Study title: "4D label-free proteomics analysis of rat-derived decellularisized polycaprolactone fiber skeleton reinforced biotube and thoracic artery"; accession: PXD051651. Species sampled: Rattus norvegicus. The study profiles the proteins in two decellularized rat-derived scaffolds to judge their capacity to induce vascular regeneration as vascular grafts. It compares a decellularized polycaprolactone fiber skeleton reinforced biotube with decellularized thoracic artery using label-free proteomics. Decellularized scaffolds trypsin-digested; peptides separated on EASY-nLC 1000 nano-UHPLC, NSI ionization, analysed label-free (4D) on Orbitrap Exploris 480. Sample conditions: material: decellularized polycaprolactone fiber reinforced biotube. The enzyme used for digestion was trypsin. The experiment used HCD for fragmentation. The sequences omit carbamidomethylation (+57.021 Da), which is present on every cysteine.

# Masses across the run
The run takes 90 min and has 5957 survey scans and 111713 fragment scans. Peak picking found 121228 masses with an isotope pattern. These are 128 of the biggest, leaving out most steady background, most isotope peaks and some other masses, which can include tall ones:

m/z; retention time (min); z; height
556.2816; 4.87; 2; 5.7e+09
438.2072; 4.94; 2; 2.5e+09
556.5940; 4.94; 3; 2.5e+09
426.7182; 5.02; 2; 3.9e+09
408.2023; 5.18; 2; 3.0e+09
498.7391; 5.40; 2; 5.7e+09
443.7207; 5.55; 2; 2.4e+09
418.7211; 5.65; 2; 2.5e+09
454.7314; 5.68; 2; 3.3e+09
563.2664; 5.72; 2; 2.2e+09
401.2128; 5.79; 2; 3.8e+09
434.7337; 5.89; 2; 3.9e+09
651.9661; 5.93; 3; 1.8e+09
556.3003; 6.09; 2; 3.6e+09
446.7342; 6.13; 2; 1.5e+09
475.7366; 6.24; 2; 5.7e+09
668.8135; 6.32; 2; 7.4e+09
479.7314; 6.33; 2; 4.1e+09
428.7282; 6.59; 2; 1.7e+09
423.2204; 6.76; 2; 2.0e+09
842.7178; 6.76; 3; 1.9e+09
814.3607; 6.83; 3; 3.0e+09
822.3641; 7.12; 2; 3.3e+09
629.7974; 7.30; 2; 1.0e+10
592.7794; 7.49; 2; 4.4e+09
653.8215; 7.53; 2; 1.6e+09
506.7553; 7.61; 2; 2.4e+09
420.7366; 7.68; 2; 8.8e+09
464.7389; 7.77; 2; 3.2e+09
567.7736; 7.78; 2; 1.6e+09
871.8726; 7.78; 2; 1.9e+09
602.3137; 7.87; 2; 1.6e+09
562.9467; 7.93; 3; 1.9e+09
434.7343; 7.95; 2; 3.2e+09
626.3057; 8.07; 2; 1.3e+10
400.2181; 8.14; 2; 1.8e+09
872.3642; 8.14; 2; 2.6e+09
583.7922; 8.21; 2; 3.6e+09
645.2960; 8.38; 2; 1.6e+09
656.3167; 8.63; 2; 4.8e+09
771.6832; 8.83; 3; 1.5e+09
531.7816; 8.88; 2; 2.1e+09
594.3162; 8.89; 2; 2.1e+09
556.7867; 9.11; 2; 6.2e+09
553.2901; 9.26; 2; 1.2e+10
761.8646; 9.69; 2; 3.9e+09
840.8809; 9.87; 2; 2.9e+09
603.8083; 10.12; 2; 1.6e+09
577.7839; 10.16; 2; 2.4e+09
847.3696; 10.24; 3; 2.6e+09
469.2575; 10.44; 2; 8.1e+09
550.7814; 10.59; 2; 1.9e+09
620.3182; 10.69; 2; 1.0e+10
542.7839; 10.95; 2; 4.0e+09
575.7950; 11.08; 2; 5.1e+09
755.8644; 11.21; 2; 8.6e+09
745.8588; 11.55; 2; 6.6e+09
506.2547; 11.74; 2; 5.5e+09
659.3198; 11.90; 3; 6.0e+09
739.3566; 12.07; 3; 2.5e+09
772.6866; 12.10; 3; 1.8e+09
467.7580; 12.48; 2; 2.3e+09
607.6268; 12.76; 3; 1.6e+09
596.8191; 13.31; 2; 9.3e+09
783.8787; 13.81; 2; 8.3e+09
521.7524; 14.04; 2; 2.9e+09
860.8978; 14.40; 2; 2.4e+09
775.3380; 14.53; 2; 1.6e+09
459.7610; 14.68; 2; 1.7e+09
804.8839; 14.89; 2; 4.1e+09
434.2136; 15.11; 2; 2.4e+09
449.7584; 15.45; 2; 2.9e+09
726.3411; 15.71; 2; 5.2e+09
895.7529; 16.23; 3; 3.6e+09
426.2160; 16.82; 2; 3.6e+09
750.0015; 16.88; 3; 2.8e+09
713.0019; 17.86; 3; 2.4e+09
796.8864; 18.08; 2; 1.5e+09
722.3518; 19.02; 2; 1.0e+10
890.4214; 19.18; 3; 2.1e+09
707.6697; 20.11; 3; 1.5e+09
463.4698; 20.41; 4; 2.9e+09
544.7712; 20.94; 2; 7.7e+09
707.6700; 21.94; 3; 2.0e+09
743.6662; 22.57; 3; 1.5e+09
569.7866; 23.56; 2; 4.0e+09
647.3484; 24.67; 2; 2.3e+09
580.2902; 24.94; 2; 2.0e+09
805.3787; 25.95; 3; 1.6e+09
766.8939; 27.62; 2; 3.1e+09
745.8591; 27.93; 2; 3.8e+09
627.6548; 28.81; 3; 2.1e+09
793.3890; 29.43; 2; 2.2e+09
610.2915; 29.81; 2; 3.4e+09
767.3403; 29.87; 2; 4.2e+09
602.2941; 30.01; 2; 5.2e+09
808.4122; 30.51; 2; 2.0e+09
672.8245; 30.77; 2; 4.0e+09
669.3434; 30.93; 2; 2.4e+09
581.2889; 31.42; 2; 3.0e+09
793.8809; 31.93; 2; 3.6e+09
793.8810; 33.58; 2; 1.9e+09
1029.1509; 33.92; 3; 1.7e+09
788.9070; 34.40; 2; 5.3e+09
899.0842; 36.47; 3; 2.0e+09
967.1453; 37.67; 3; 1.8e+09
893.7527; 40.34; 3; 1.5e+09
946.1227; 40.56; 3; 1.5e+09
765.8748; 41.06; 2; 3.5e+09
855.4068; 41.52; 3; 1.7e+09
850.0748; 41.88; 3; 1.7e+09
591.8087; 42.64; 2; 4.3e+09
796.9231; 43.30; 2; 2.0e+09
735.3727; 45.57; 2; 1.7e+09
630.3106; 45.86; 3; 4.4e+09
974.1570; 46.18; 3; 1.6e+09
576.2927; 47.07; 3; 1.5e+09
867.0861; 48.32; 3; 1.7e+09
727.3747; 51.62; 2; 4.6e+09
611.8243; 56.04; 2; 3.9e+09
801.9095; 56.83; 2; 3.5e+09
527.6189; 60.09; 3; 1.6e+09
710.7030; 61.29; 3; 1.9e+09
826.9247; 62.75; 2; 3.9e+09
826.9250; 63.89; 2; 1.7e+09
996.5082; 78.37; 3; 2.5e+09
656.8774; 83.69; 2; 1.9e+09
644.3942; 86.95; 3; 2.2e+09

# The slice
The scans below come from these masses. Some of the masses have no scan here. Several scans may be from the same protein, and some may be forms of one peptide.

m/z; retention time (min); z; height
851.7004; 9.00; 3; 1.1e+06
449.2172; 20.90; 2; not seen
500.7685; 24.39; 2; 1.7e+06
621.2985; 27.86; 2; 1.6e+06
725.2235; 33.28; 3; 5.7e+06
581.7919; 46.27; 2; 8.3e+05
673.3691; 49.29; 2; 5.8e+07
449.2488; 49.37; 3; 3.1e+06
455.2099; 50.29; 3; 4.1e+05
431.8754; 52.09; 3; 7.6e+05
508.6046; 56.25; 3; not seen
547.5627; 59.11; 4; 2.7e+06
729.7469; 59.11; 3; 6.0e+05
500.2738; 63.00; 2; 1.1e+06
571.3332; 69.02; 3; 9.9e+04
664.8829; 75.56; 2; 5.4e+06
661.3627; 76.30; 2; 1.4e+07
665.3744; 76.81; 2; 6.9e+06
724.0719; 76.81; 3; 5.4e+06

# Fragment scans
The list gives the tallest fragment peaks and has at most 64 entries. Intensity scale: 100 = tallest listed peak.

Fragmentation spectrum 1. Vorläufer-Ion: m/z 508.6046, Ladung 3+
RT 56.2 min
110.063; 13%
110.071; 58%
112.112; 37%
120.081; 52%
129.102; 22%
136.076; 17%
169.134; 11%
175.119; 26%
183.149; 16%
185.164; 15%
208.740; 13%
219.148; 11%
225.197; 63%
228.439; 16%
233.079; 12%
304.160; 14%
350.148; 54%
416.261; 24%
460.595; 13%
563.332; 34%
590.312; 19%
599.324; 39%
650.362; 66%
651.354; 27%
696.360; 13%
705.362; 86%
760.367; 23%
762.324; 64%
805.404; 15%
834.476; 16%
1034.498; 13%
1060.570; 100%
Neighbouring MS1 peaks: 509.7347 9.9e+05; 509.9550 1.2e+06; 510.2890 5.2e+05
Call: IPDHPEALSFQIR picked at isotope +1
Confidence: near certain, 99%
Other possibilities: none
Source protein: Phosphatidylinositol 3,4,5-trisphosphate-dependent Rac exchanger 1 protein (Prex1, A0A8I6GLR6)
Peak assignments: y1 +R (175.119) | y3 +QI (416.261) | y4 +F (563.332) | y5 +S (650.362) | y7 +AL (834.476) | y9 +PE (1060.570) | y10++ +H (599.324) | y12++ +PD (705.362) | b7 (760.367) | y10-H2O++ (590.312) | y12-H2O++ (696.360) | a2 (183.149) | internal PDH (350.148) | Imm-H (110.071) | Imm-F (120.081)

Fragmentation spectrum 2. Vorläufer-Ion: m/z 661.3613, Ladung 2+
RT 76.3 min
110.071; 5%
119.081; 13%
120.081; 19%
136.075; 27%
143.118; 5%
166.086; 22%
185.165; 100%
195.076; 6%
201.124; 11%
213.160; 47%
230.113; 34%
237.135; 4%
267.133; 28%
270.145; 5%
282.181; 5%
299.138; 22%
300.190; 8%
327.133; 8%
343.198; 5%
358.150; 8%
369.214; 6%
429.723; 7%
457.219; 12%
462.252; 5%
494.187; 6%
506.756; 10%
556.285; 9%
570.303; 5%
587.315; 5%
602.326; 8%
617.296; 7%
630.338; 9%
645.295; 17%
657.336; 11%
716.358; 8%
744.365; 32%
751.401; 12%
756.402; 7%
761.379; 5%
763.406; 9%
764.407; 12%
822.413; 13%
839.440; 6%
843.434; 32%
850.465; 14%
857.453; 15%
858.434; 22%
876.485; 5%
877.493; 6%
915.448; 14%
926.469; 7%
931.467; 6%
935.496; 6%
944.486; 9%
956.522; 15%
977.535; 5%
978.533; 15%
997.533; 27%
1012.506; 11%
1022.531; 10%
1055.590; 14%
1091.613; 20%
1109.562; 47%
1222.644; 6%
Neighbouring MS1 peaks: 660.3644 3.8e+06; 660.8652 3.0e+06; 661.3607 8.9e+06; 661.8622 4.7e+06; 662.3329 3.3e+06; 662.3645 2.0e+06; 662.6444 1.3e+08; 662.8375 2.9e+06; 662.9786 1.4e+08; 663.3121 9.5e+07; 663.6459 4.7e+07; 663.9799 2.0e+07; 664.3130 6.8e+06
Call: VLSSLGYHVVTF
Confidence: near certain, 99%
Other possibilities: none
Source protein: Lysophosphatidylserine lipase ABHD12 (Abhd12, Q6AYT7)
Peak assignments: y1 +F (166.086) | y2 +T (267.133) | y5 +HVV (602.326) | y7 +GY (822.413) | y8 +L (935.496) | y9 +S (1022.531) | y10 +S (1109.562) | y11 +L (1222.644) | b2 +VL (213.160) | b3 +S (300.190) | b8 (857.453) | b9 +V (956.522) | b10 +V (1055.590) | b3-H2O (282.181) | b4-H2O (369.214) | b8-H2O (839.440) | a2 (185.165) | internal LS (201.124) | internal HV (237.135) | internal GYH (358.150) | internal GYHV (457.219) | Imm-H (110.071) | Imm-F (120.081) | Imm-Y (136.075)

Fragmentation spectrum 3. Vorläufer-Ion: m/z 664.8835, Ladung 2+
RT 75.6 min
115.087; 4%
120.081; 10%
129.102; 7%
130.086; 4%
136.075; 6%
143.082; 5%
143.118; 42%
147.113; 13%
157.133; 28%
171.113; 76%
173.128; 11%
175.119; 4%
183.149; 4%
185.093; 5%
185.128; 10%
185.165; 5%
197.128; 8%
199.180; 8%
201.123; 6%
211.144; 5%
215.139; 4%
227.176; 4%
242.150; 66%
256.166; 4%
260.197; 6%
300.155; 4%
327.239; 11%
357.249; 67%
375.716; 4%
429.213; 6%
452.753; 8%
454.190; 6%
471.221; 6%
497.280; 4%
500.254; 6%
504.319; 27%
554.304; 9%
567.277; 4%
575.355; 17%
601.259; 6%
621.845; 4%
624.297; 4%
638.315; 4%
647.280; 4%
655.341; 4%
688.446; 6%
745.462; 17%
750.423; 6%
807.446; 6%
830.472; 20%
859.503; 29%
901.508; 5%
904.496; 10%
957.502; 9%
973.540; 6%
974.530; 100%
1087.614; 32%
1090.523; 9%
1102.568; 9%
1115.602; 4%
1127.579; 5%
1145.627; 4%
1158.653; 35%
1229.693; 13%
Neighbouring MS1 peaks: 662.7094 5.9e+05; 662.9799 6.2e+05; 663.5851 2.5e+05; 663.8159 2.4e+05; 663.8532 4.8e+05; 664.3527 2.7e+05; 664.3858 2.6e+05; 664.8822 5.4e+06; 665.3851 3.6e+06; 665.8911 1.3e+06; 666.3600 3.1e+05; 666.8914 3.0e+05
Call: VAAIDNGLAFPLK
Confidence: near certain, 99%
Other possibilities: none
Source protein: Phosphatidylinositol 4-kinase type 2-alpha (Pi4k2a, Q99M64)
Peak assignments: y1 +K (147.113) | y2 +L (260.197) | y3 +P (357.249) | y4 +F (504.319) | y5 +A (575.355) | y7 +GL (745.462) | y8 +N (859.503) | y9 +D (974.530) | y10 +I (1087.614) | y11 +A (1158.653) | y12 +A (1229.693) | b2 +VA (171.113) | b3 +A (242.150) | y1-H2O (129.102) | y1-NH3 (130.086) | y9-NH3 (957.502) | b6-NH3 (567.277) | b7-NH3 (624.297) | a2 (143.118) | internal AA-CO (115.087) | internal AA (143.082) | internal AI-CO (157.133) | internal PL-CO (183.149) | internal AI (185.128) | internal PL (211.144) | internal AAI (256.166) | internal AID (300.155) | Imm-F (120.081)

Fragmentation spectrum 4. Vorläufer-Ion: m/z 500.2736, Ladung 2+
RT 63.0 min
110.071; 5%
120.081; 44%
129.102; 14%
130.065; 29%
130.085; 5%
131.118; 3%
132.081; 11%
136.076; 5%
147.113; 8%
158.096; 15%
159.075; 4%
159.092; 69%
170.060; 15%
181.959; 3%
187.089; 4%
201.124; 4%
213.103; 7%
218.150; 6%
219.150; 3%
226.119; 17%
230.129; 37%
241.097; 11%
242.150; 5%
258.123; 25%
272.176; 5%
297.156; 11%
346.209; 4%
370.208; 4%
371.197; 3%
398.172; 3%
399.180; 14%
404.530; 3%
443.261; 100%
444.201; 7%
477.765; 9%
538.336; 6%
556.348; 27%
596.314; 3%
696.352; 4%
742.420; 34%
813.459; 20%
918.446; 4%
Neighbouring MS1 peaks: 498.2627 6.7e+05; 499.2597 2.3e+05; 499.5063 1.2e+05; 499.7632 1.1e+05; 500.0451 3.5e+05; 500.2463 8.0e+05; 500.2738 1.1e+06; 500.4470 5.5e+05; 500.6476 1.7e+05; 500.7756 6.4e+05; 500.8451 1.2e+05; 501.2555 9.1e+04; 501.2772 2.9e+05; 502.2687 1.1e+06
Call: WAWLPQAK
Confidence: near certain, 99%
Other possibilities: none
Source protein: Phosphatidylinositol 4-kinase type 2-alpha (Pi4k2a, Q99M64) (or a close relative)
Peak assignments: y1 +K (147.113) | y2 +A (218.150) | y3 +Q (346.209) | y4 +P (443.261) | y5 +L (556.348) | y6 +W (742.420) | y7 +A (813.459) | b2 +WA (258.123) | b3 +W (444.201) | y1-H2O (129.102) | y1-NH3 (130.085) | y2-NH3 (201.124) | a2 (230.129) | internal PQ (226.119) | internal PQA (297.156) | Imm-W (159.092)

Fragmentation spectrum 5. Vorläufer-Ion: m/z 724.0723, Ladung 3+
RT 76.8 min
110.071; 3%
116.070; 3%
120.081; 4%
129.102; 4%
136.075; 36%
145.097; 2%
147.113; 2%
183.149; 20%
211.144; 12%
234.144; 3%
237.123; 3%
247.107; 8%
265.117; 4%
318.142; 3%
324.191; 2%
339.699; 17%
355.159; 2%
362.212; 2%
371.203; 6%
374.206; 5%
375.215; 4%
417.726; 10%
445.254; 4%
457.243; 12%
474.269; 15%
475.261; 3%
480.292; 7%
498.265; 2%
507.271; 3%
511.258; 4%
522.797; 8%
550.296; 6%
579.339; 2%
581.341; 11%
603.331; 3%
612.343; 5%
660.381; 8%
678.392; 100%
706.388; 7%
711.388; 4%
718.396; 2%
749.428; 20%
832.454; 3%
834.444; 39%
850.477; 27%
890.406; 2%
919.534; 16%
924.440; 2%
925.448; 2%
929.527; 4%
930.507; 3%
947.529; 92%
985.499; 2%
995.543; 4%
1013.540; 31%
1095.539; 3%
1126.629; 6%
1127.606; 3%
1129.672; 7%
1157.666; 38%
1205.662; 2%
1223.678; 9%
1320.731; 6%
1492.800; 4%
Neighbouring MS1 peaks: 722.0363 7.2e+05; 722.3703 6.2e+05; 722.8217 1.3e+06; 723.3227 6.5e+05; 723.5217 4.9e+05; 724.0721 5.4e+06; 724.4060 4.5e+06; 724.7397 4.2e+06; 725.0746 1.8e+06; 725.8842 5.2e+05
Call: (pyro)-QLVRPEQLPIYTAPPLHSK
Confidence: near certain, 99%
Other possibilities: none
Source protein: MICOS complex subunit (Apool, A6IV95)
Peak assignments: y1 +K (147.113) | y2 +S (234.144) | y3 +H (371.203) | y5 +PL (581.341) | y6 +P (678.392) | y6++ (339.699) | y7 +A (749.428) | y7++ (375.215) | y8 +T (850.477) | y9 +Y (1013.540) | y9++ (507.271) | y10 +I (1126.629) | y11 +P (1223.678) | y11++ (612.343) | b3 +(pyro)-QLV (324.191) | b4 +R (480.292) | b6 +PE (706.388) | b7 +Q (834.444) | b7++ (417.726) | b8 +L (947.529) | b8++ (474.269) | b9++ +P (522.797) | b10 +I (1157.666) | b10++ (579.339) | b11 +Y (1320.731) | b12++ +T (711.388) | b13 +A (1492.800) | y1-H2O (129.102) | y6-H2O (660.381) | y9-H2O++ (498.265) | y11-H2O (1205.662) | y11-H2O++ (603.331) | b8-H2O (929.527) | b8-NH3 (930.507) | a8 (919.534) | a10 (1129.672) | p-NH3+++ (718.396) | internal LP-CO (183.149) | internal LP (211.144) | internal YT-CO (237.123) | internal YT-H2O (247.107) | internal YT (265.117) | internal PEQ (355.159) | internal PIY (374.206) | internal PPLH (445.254) | internal RPEQ (511.258) | Imm-H (110.071) | Imm-Y (136.075)

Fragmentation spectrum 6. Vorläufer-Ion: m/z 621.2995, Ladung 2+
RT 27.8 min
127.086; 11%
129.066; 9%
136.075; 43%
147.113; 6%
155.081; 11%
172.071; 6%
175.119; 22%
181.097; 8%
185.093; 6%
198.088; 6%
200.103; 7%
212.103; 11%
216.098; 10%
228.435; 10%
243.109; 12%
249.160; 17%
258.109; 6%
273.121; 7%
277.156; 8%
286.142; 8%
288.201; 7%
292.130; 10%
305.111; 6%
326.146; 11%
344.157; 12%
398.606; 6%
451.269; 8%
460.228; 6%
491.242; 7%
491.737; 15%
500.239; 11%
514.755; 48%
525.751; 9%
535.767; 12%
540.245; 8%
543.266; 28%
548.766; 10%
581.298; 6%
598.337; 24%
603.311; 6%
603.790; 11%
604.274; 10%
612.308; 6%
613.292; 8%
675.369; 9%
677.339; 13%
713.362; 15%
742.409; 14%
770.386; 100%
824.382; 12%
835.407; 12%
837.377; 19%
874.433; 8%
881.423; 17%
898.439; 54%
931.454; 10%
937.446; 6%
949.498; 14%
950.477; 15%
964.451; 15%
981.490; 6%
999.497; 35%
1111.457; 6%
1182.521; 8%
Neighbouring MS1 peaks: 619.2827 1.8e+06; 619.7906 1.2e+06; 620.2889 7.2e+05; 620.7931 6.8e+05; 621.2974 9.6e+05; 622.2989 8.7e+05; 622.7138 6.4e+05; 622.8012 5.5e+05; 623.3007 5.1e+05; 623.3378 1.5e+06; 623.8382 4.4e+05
Call: AGNTQGDFYIR
Confidence: near certain, 99%
Other possibilities: none
Source protein: EGF-containing fibulin-like extracellular matrix protein 2 (Efemp2, F7FBE9)
Peak assignments: y1 +R (175.119) | y2 +I (288.201) | y3 +Y (451.269) | y4 +F (598.337) | y5 +D (713.362) | y6 +G (770.386) | y7 +Q (898.439) | y8 +T (999.497) | b2 +AG (129.066) | b3 +N (243.109) | b4 +T (344.157) | y7-NH3 (881.423) | y8-H2O (981.490) | y8-H2O++ (491.242) | y8-NH3++ (491.737) | y9-NH3++ (548.766) | b4-H2O (326.146) | internal GN (172.071) | internal NT-H2O (198.088) | internal NT (216.098) | internal YI-CO (249.160) | internal GNT (273.121) | internal YI (277.156) | Imm-Y (136.075)

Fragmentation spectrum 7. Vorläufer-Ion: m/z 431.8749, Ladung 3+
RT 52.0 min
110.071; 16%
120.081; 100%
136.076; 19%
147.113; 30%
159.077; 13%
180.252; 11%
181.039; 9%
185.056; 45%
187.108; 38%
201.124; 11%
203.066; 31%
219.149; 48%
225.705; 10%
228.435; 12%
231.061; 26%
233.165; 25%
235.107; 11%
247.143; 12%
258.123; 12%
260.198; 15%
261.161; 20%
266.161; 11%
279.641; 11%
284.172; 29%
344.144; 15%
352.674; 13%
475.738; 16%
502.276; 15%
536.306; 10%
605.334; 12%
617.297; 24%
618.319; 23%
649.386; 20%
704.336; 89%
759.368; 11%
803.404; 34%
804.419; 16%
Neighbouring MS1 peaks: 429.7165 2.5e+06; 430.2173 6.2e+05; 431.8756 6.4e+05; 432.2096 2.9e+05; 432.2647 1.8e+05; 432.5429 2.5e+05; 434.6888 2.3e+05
Call: DDLFVSDAFHK
Confidence: near certain, 99%
Other possibilities: none
Source protein: Antithrombin-III (rCG_45963, A6ID68)
Peak assignments: y1 +K (147.113) | y2 +H (284.172) | y4 +AF (502.276) | y5 +D (617.297) | y6 +S (704.336) | y6++ (352.674) | y7 +V (803.404) | y8++ +F (475.738) | b2 +DD (231.061) | b3 +L (344.144) | y2-H2O (266.161) | a2 (203.066) | internal VS (187.108) | internal FV-CO (219.149) | internal LF-CO (233.165) | internal FV (247.143) | internal LF (261.161) | Imm-H (110.071) | Imm-F (120.081)

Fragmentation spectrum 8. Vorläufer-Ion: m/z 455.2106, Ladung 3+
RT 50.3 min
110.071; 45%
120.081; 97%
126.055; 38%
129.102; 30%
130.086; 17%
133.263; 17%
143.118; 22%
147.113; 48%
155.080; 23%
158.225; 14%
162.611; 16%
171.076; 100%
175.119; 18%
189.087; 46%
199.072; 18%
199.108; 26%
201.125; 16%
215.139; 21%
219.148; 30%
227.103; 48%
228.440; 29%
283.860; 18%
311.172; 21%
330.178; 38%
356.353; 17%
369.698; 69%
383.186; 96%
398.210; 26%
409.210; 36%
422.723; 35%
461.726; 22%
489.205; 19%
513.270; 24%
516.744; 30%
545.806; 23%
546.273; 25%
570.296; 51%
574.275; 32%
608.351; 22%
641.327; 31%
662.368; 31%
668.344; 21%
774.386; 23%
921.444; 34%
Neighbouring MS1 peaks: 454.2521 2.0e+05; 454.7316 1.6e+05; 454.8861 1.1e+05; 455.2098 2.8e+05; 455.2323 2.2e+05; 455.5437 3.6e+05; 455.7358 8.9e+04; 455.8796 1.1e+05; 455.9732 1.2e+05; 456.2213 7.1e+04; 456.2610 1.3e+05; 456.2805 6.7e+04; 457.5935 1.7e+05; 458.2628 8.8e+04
Call: ESPEFDLHFDK
Confidence: near certain, 99%
Other possibilities: none
Source protein: Exocyst complex component 1 (Exoc1, A0A8I5ZLJ5)
Peak assignments: y1 +K (147.113) | y3 +FD (409.210) | y4 +H (546.273) | y5++ +L (330.178) | y6 +D (774.386) | y7 +F (921.444) | y9++ +PE (574.275) | y9+++ (383.186) | y1-H2O (129.102) | y1-NH3 (130.086) | y8-H2O++ (516.744) | b2-H2O (199.072) | a2 (189.087) | Imm-H (110.071) | Imm-F (120.081)

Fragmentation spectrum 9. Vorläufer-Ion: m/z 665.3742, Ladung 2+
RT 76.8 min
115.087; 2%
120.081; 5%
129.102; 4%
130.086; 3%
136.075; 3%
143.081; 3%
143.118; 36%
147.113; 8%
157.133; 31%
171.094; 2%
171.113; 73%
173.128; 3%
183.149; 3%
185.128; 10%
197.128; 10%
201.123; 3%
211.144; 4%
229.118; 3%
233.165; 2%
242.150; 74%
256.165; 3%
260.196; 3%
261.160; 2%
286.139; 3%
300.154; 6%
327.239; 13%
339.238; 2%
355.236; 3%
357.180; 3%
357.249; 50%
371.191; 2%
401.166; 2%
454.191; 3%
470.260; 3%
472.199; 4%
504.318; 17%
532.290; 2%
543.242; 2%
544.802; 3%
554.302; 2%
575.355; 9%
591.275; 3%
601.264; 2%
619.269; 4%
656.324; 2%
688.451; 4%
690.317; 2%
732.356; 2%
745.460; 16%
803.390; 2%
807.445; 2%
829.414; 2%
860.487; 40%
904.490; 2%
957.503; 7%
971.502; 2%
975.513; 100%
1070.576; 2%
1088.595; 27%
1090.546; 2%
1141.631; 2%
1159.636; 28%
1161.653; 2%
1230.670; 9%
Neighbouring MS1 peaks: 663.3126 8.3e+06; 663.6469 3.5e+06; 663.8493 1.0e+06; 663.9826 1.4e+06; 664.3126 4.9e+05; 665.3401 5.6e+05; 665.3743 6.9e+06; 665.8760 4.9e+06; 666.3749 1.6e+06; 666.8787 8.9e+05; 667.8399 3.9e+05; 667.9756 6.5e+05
Relative to scan 3, this peptide measures about 0.98 Da heavier. Recurring here: scan 3's b2, b3, y1, y2, y3, y4, y5 and y7. Moved by the same mass: scan 3's y8 to 860.487, y9 to 975.513, y10 to 1088.595, y11 to 1159.636, y12 to 1230.670.
Call: VAAIDN(deam)GLAFPLK
Confidence: near certain, 99%
Other possibilities: none
Source protein: Phosphatidylinositol 4-kinase type 2-alpha (Pi4k2a, Q99M64)
Peak assignments: y1 +K (147.113) | y2 +L (260.196) | y3 +P (357.249) | y4 +F (504.318) | y5 +A (575.355) | y7 +GL (745.460) | y8 +N(deam) (860.487) | y9 +D (975.513) | y10 +I (1088.595) | y10++ (544.802) | y11 +A (1159.636) | y12 +A (1230.670) | b2 +VA (171.113) | b3 +A (242.150) | b4 +I (355.236) | b5 +D (470.260) | y1-H2O (129.102) | y1-NH3 (130.086) | y3-H2O (339.238) | y9-H2O (957.503) | y11-H2O (1141.631) | a2 (143.118) | a4 (327.239) | internal AA-CO (115.087) | internal AA (143.081) | internal AI-CO (157.133) | internal PL-CO (183.149) | internal AI (185.128) | internal ID-CO (201.123) | internal PL (211.144) | internal ID (229.118) | internal AAI (256.165) | internal N(deam)GL (286.139) | internal AID (300.154) | internal N(deam)GLA (357.180) | internal AAID (371.191) | internal IDN(deam)G (401.166) | Imm-F (120.081)

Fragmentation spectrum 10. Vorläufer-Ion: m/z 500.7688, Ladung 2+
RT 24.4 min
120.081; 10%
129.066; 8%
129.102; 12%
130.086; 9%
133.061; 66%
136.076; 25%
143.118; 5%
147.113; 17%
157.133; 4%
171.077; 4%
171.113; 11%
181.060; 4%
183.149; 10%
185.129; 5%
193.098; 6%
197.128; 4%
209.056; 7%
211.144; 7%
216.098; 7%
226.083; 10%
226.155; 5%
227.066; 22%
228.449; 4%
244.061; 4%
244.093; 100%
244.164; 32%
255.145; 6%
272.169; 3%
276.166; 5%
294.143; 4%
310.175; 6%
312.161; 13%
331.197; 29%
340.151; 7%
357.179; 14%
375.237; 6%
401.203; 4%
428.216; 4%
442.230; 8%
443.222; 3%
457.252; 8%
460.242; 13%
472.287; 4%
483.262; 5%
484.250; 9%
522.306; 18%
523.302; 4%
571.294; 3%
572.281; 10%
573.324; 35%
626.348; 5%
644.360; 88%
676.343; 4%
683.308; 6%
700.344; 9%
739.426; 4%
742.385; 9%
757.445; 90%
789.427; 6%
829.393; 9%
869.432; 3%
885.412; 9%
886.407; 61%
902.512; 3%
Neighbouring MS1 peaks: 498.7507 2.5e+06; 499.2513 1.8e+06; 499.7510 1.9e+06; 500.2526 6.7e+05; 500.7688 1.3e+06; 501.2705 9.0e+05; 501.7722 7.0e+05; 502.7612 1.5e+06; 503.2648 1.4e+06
Call: DQLALESPK
Confidence: near certain, 99%
Other possibilities: none
Source protein: Large ribosomal subunit protein eL18 (Rpl18, P12001)
Peak assignments: y1 +K (147.113) | y2 +P (244.164) | y3 +S (331.197) | y4 +E (460.242) | y5 +L (573.324) | y6 +A (644.360) | y7 +L (757.445) | b2 +DQ (244.093) | b3 +L (357.179) | b4 +A (428.216) | y1-H2O (129.102) | y1-NH3 (130.086) | y2-H2O (226.155) | y4-H2O (442.230) | y6-H2O (626.348) | y7-H2O (739.426) | b2-H2O (226.083) | b2-NH3 (227.066) | b3-NH3 (340.151) | a2 (216.098) | internal LA-CO (157.133) | internal LA (185.129) | internal ALES (401.203)

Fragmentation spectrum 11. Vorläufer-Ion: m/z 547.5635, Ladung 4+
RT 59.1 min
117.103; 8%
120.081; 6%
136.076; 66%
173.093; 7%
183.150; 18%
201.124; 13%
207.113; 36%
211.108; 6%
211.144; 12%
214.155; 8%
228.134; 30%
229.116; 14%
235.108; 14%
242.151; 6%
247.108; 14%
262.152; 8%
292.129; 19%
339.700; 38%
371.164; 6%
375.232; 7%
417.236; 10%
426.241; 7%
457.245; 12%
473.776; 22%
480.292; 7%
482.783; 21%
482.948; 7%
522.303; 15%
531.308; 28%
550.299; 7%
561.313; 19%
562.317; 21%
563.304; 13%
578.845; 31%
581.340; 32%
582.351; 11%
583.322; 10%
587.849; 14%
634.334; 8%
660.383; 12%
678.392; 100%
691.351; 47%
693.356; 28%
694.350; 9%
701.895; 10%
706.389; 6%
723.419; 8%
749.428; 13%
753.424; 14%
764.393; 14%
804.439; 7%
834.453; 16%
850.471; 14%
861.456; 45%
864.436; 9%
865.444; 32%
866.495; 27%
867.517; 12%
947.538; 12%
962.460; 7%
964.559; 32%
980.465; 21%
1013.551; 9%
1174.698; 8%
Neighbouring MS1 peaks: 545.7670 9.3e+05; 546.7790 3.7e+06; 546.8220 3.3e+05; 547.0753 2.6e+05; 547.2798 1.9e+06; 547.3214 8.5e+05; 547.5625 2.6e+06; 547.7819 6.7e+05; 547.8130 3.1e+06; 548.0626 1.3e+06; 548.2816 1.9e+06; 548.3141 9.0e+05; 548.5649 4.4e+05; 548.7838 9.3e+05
Relative to scan 5, the neutral mass is about 17.03 Da heavier. Recurring here: scan 5's y5, y6, y6++, y7, y8 and y9. Moved by the same mass, divided by the ion's charge: scan 5's b6 to 723.419, b7++ to 426.241, b8 to 964.559, b8++ to 482.783, b9++ to 531.308.
Call: QLVRPEQLPIYTAPPLHSK
Confidence: near certain, 99%
Other possibilities: none
Source protein: MICOS complex subunit (Apool, A6IV95)
Peak assignments: y5 (581.340) | y6 +P (678.392) | y6++ (339.700) | y7 +A (749.428) | y8 +T (850.471) | y9 +Y (1013.551) | b2 +QL (242.151) | b6 (723.419) | b7++ +Q (426.241) | b8 +L (964.559) | b8++ (482.783) | b9++ +P (531.308) | b10 +I (1174.698) | b10++ (587.849) | y6-H2O (660.383) | b4-NH3 (480.292) | b6-NH3 (706.389) | b7-NH3 (834.453) | b7-H2O++ (417.236) | b8-NH3 (947.538) | b8-H2O++ (473.776) | b9-H2O++ (522.303) | b10-H2O++ (578.845) | a2 (214.155) | internal TA (173.093) | internal LP-CO (183.150) | internal LP (211.144) | Imm-Y (136.076)

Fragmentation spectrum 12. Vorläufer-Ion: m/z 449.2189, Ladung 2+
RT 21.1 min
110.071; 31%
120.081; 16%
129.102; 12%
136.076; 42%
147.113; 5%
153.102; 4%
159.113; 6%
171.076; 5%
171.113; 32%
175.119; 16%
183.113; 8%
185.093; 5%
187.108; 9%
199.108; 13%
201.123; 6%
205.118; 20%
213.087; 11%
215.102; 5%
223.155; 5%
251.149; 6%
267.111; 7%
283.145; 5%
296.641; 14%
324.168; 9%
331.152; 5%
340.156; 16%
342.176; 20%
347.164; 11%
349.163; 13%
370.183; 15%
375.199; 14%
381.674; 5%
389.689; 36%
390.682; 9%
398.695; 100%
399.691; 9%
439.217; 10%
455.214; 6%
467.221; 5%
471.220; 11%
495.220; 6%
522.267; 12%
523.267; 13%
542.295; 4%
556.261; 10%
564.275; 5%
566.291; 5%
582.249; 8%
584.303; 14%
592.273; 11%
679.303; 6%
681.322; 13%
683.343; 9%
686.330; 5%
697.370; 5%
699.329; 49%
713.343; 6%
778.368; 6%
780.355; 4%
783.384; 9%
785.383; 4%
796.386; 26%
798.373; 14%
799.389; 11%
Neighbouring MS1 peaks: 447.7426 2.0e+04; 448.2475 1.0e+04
Call: TPDLEHSV
Confidence: near certain, 99%
Other possibilities: none
Source protein: MICOS complex subunit (Apool, A6IV95)
Peak assignments: y2 +SV (205.118) | y3 +H (342.176) | y4 +E (471.220) | y5 +L (584.303) | y6 +D (699.329) | y7 +P (796.386) | y7++ (398.695) | b2 +TP (199.108) | b5 +DLE (556.261) | b6++ +H (347.164) | b7 +S (780.355) | b7++ (390.682) | y2-H2O (187.108) | y3-H2O (324.168) | y5-H2O (566.291) | y6-H2O (681.322) | y7-H2O (778.368) | y7-H2O++ (389.689) | b7-H2O++ (381.674) | a2 (171.113) | internal PD-CO (185.093) | internal PD (213.087) | internal EH (267.111) | internal PDLE (455.214) | internal DLEH (495.220) | internal PDLEH (592.273) | internal PDLEHS (679.303) | Imm-H (110.071)

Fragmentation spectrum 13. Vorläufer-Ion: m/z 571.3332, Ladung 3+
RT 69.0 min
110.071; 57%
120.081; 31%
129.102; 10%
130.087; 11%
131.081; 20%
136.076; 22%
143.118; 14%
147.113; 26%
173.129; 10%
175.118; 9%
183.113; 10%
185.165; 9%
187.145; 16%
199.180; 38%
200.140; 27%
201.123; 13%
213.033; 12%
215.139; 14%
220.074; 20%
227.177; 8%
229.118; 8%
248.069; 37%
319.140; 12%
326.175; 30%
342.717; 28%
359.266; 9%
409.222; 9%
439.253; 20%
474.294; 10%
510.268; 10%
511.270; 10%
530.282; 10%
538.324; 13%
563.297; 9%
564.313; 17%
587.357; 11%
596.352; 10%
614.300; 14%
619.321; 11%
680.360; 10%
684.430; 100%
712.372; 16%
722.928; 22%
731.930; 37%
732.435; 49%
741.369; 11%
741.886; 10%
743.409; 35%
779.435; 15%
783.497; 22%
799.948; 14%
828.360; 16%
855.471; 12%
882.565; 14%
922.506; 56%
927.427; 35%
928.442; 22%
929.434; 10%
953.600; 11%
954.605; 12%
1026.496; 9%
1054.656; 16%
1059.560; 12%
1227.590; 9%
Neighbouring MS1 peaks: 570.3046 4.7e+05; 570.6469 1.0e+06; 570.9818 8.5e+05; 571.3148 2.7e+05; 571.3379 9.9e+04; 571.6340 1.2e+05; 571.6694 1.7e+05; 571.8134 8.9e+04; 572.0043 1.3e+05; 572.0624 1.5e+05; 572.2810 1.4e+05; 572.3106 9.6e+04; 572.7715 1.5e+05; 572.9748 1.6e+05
Call: LLDLVVHPIPQPSQR
Confidence: very likely, 90%
Other possibilities: none
Source protein: AT hook containing transcription factor 1 (Ahctf1, A0A0G2K160)
Peak assignments: y1 +R (175.118) | y6 (712.372) | y8 +PI (922.506) | y9 +H (1059.560) | y9++ (530.282) | y13++ (743.409) | y14++ +L (799.948) | b2 +LL (227.177) | a2 (199.180) | Imm-H (110.071)

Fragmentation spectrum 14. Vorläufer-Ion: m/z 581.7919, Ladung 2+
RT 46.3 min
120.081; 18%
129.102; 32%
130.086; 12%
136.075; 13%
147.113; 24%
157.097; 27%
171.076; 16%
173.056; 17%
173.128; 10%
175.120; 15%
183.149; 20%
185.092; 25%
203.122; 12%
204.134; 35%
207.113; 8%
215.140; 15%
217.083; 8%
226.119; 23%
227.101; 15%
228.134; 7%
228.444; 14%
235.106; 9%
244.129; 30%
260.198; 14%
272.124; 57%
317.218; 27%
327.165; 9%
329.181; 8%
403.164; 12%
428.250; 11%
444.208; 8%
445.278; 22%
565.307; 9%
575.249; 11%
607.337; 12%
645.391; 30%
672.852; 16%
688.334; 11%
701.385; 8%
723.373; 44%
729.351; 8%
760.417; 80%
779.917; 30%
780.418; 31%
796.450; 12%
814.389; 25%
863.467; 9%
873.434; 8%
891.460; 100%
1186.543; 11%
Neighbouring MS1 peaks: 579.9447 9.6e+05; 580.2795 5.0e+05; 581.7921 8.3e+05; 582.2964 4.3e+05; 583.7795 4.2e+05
Call: N(deam)GVMDTVQIGK
Confidence: near certain, 98%
Other possibilities: none
Source protein: MICOS complex subunit (Apool, A6IV95)
Peak assignments: y1 +K (147.113) | y2 +G (204.134) | y3 +I (317.218) | y4 +Q (445.278) | y6 +TV (645.391) | y7 +D (760.417) | y8 +M (891.460) | b2 +N(deam)G (173.056) | b3 +V (272.124) | b4 +M (403.164) | y1-H2O (129.102) | y1-NH3 (130.086) | y4-NH3 (428.250) | a3 (244.129) | internal GV (157.097) | internal DT (217.083) | internal VQ (228.134) | internal TVQ (329.181) | internal DTVQ (444.208)

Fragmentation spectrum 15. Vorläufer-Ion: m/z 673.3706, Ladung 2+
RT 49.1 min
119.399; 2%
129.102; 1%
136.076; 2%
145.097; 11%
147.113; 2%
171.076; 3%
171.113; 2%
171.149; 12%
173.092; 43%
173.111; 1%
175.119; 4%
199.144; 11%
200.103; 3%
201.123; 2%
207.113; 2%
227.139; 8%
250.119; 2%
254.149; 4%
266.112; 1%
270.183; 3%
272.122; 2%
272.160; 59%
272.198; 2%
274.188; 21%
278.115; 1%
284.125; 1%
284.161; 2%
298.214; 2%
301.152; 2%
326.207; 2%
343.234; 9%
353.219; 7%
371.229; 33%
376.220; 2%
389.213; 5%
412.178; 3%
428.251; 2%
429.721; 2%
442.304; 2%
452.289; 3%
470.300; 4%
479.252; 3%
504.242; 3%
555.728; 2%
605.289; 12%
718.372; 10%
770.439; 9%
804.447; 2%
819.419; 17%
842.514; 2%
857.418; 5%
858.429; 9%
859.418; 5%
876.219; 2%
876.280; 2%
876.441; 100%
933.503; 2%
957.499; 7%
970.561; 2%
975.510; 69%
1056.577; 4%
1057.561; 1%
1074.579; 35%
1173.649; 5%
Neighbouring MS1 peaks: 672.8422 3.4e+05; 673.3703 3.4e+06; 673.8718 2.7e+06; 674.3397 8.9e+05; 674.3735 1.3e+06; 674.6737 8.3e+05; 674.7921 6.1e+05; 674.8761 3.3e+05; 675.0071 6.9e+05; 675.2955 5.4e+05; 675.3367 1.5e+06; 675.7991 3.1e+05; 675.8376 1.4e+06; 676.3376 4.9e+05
Call: TAVVVGTITDDVR
Confidence: near certain, 99%
Other possibilities: none
Source protein: Large ribosomal subunit protein eL18 (Rpl18, P12001)
Peak assignments: y1 +R (175.119) | y2 +V (274.188) | y3 +D (389.213) | y4 +D (504.242) | y5 +T (605.289) | y6 +I (718.372) | y7 +T (819.419) | y8 +G (876.441) | y9 +V (975.510) | y10 +V (1074.579) | y11 +V (1173.649) | b2 +TA (173.092) | b3 +V (272.160) | b4 +V (371.229) | b5 +V (470.300) | y8-H2O (858.429) | y8-NH3 (859.418) | y8-H2O++ (429.721) | y9-H2O (957.499) | y9-H2O++ (479.252) | y10-H2O (1056.577) | y10-NH3 (1057.561) | b3-H2O (254.149) | b4-H2O (353.219) | b5-H2O (452.289) | a2 (145.097) | a4 (343.234) | a5 (442.304) | internal AV (171.113) | internal VV-CO (171.149) | internal VV (199.144) | internal AVV (270.183) | internal VVV (298.214)

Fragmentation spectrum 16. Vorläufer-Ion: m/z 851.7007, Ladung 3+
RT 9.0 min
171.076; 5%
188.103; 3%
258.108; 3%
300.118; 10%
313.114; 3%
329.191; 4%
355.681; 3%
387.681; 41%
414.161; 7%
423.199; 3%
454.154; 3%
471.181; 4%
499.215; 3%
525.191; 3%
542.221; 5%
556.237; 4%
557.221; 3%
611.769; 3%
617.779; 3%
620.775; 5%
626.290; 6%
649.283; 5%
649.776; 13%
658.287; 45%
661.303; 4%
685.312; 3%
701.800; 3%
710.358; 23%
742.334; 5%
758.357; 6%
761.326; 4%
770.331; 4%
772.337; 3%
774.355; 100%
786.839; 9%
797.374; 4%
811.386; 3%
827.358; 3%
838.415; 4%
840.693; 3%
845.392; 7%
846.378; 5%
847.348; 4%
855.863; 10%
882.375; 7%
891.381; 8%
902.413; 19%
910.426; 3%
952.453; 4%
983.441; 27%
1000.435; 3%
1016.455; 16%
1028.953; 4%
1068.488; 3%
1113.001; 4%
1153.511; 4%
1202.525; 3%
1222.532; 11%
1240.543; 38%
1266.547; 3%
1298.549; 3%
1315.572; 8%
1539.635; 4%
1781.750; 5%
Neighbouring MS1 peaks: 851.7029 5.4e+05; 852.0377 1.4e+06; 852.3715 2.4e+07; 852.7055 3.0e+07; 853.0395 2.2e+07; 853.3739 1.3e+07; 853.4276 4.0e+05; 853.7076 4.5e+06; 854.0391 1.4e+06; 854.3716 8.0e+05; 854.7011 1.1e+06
Call: no reliable match

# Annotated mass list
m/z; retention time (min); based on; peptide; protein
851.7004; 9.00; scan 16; unknown; -
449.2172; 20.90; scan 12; TPDLEHSV; Apool
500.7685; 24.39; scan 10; DQLALESPK; Rpl18
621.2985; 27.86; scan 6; AGNTQGDFYIR; Efemp2
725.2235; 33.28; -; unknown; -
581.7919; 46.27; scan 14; N(deam)GVMDTVQIGK; Apool
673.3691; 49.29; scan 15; TAVVVGTITDDVR; Rpl18
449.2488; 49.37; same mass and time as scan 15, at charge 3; TAVVVGTITDDVR; Rpl18
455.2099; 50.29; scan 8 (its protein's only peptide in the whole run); ESPEFDLHFDK; Exoc1 (rests on one peptide)
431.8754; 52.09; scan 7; DDLFVSDAFHK; Antithrombin-III (A6ID68)
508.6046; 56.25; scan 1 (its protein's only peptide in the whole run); IPDHPEALSFQIR picked at isotope +1; Prex1 (rests on one peptide)
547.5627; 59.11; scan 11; QLVRPEQLPIYTAPPLHSK; Apool
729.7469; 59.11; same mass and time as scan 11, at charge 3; QLVRPEQLPIYTAPPLHSK; Apool
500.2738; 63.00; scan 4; WAWLPQAK; Pi4k2a (or a close relative)
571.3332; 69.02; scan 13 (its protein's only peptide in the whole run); LLDLVVHPIPQPSQR; Ahctf1 (rests on one peptide)
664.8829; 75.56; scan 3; VAAIDNGLAFPLK; Pi4k2a
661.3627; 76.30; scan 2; VLSSLGYHVVTF; Abhd12
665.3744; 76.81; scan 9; VAAIDN(deam)GLAFPLK; Pi4k2a
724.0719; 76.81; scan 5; (pyro)-QLVRPEQLPIYTAPPLHSK; Apool

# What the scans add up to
- Scans 3, 4 and 9: 2 peptides of Phosphatidylinositol 4-kinase type 2-alpha (Pi4k2a, Q99M64). These scans cover residues 341-353 and 365-372 of its 478 residues. 1 of the peptides could also come from a close relative.
- Scans 5, 11, 12 and 14: 3 peptides of MICOS complex subunit (Apool, A6IV95). These scans cover residues 34-52, 88-98 and 211-218 of its 265 residues.
- Scans 10 and 15: 2 peptides of Large ribosomal subunit protein eL18 (Rpl18, P12001). These scans cover residues 79-91 and 124-132 of its 188 residues.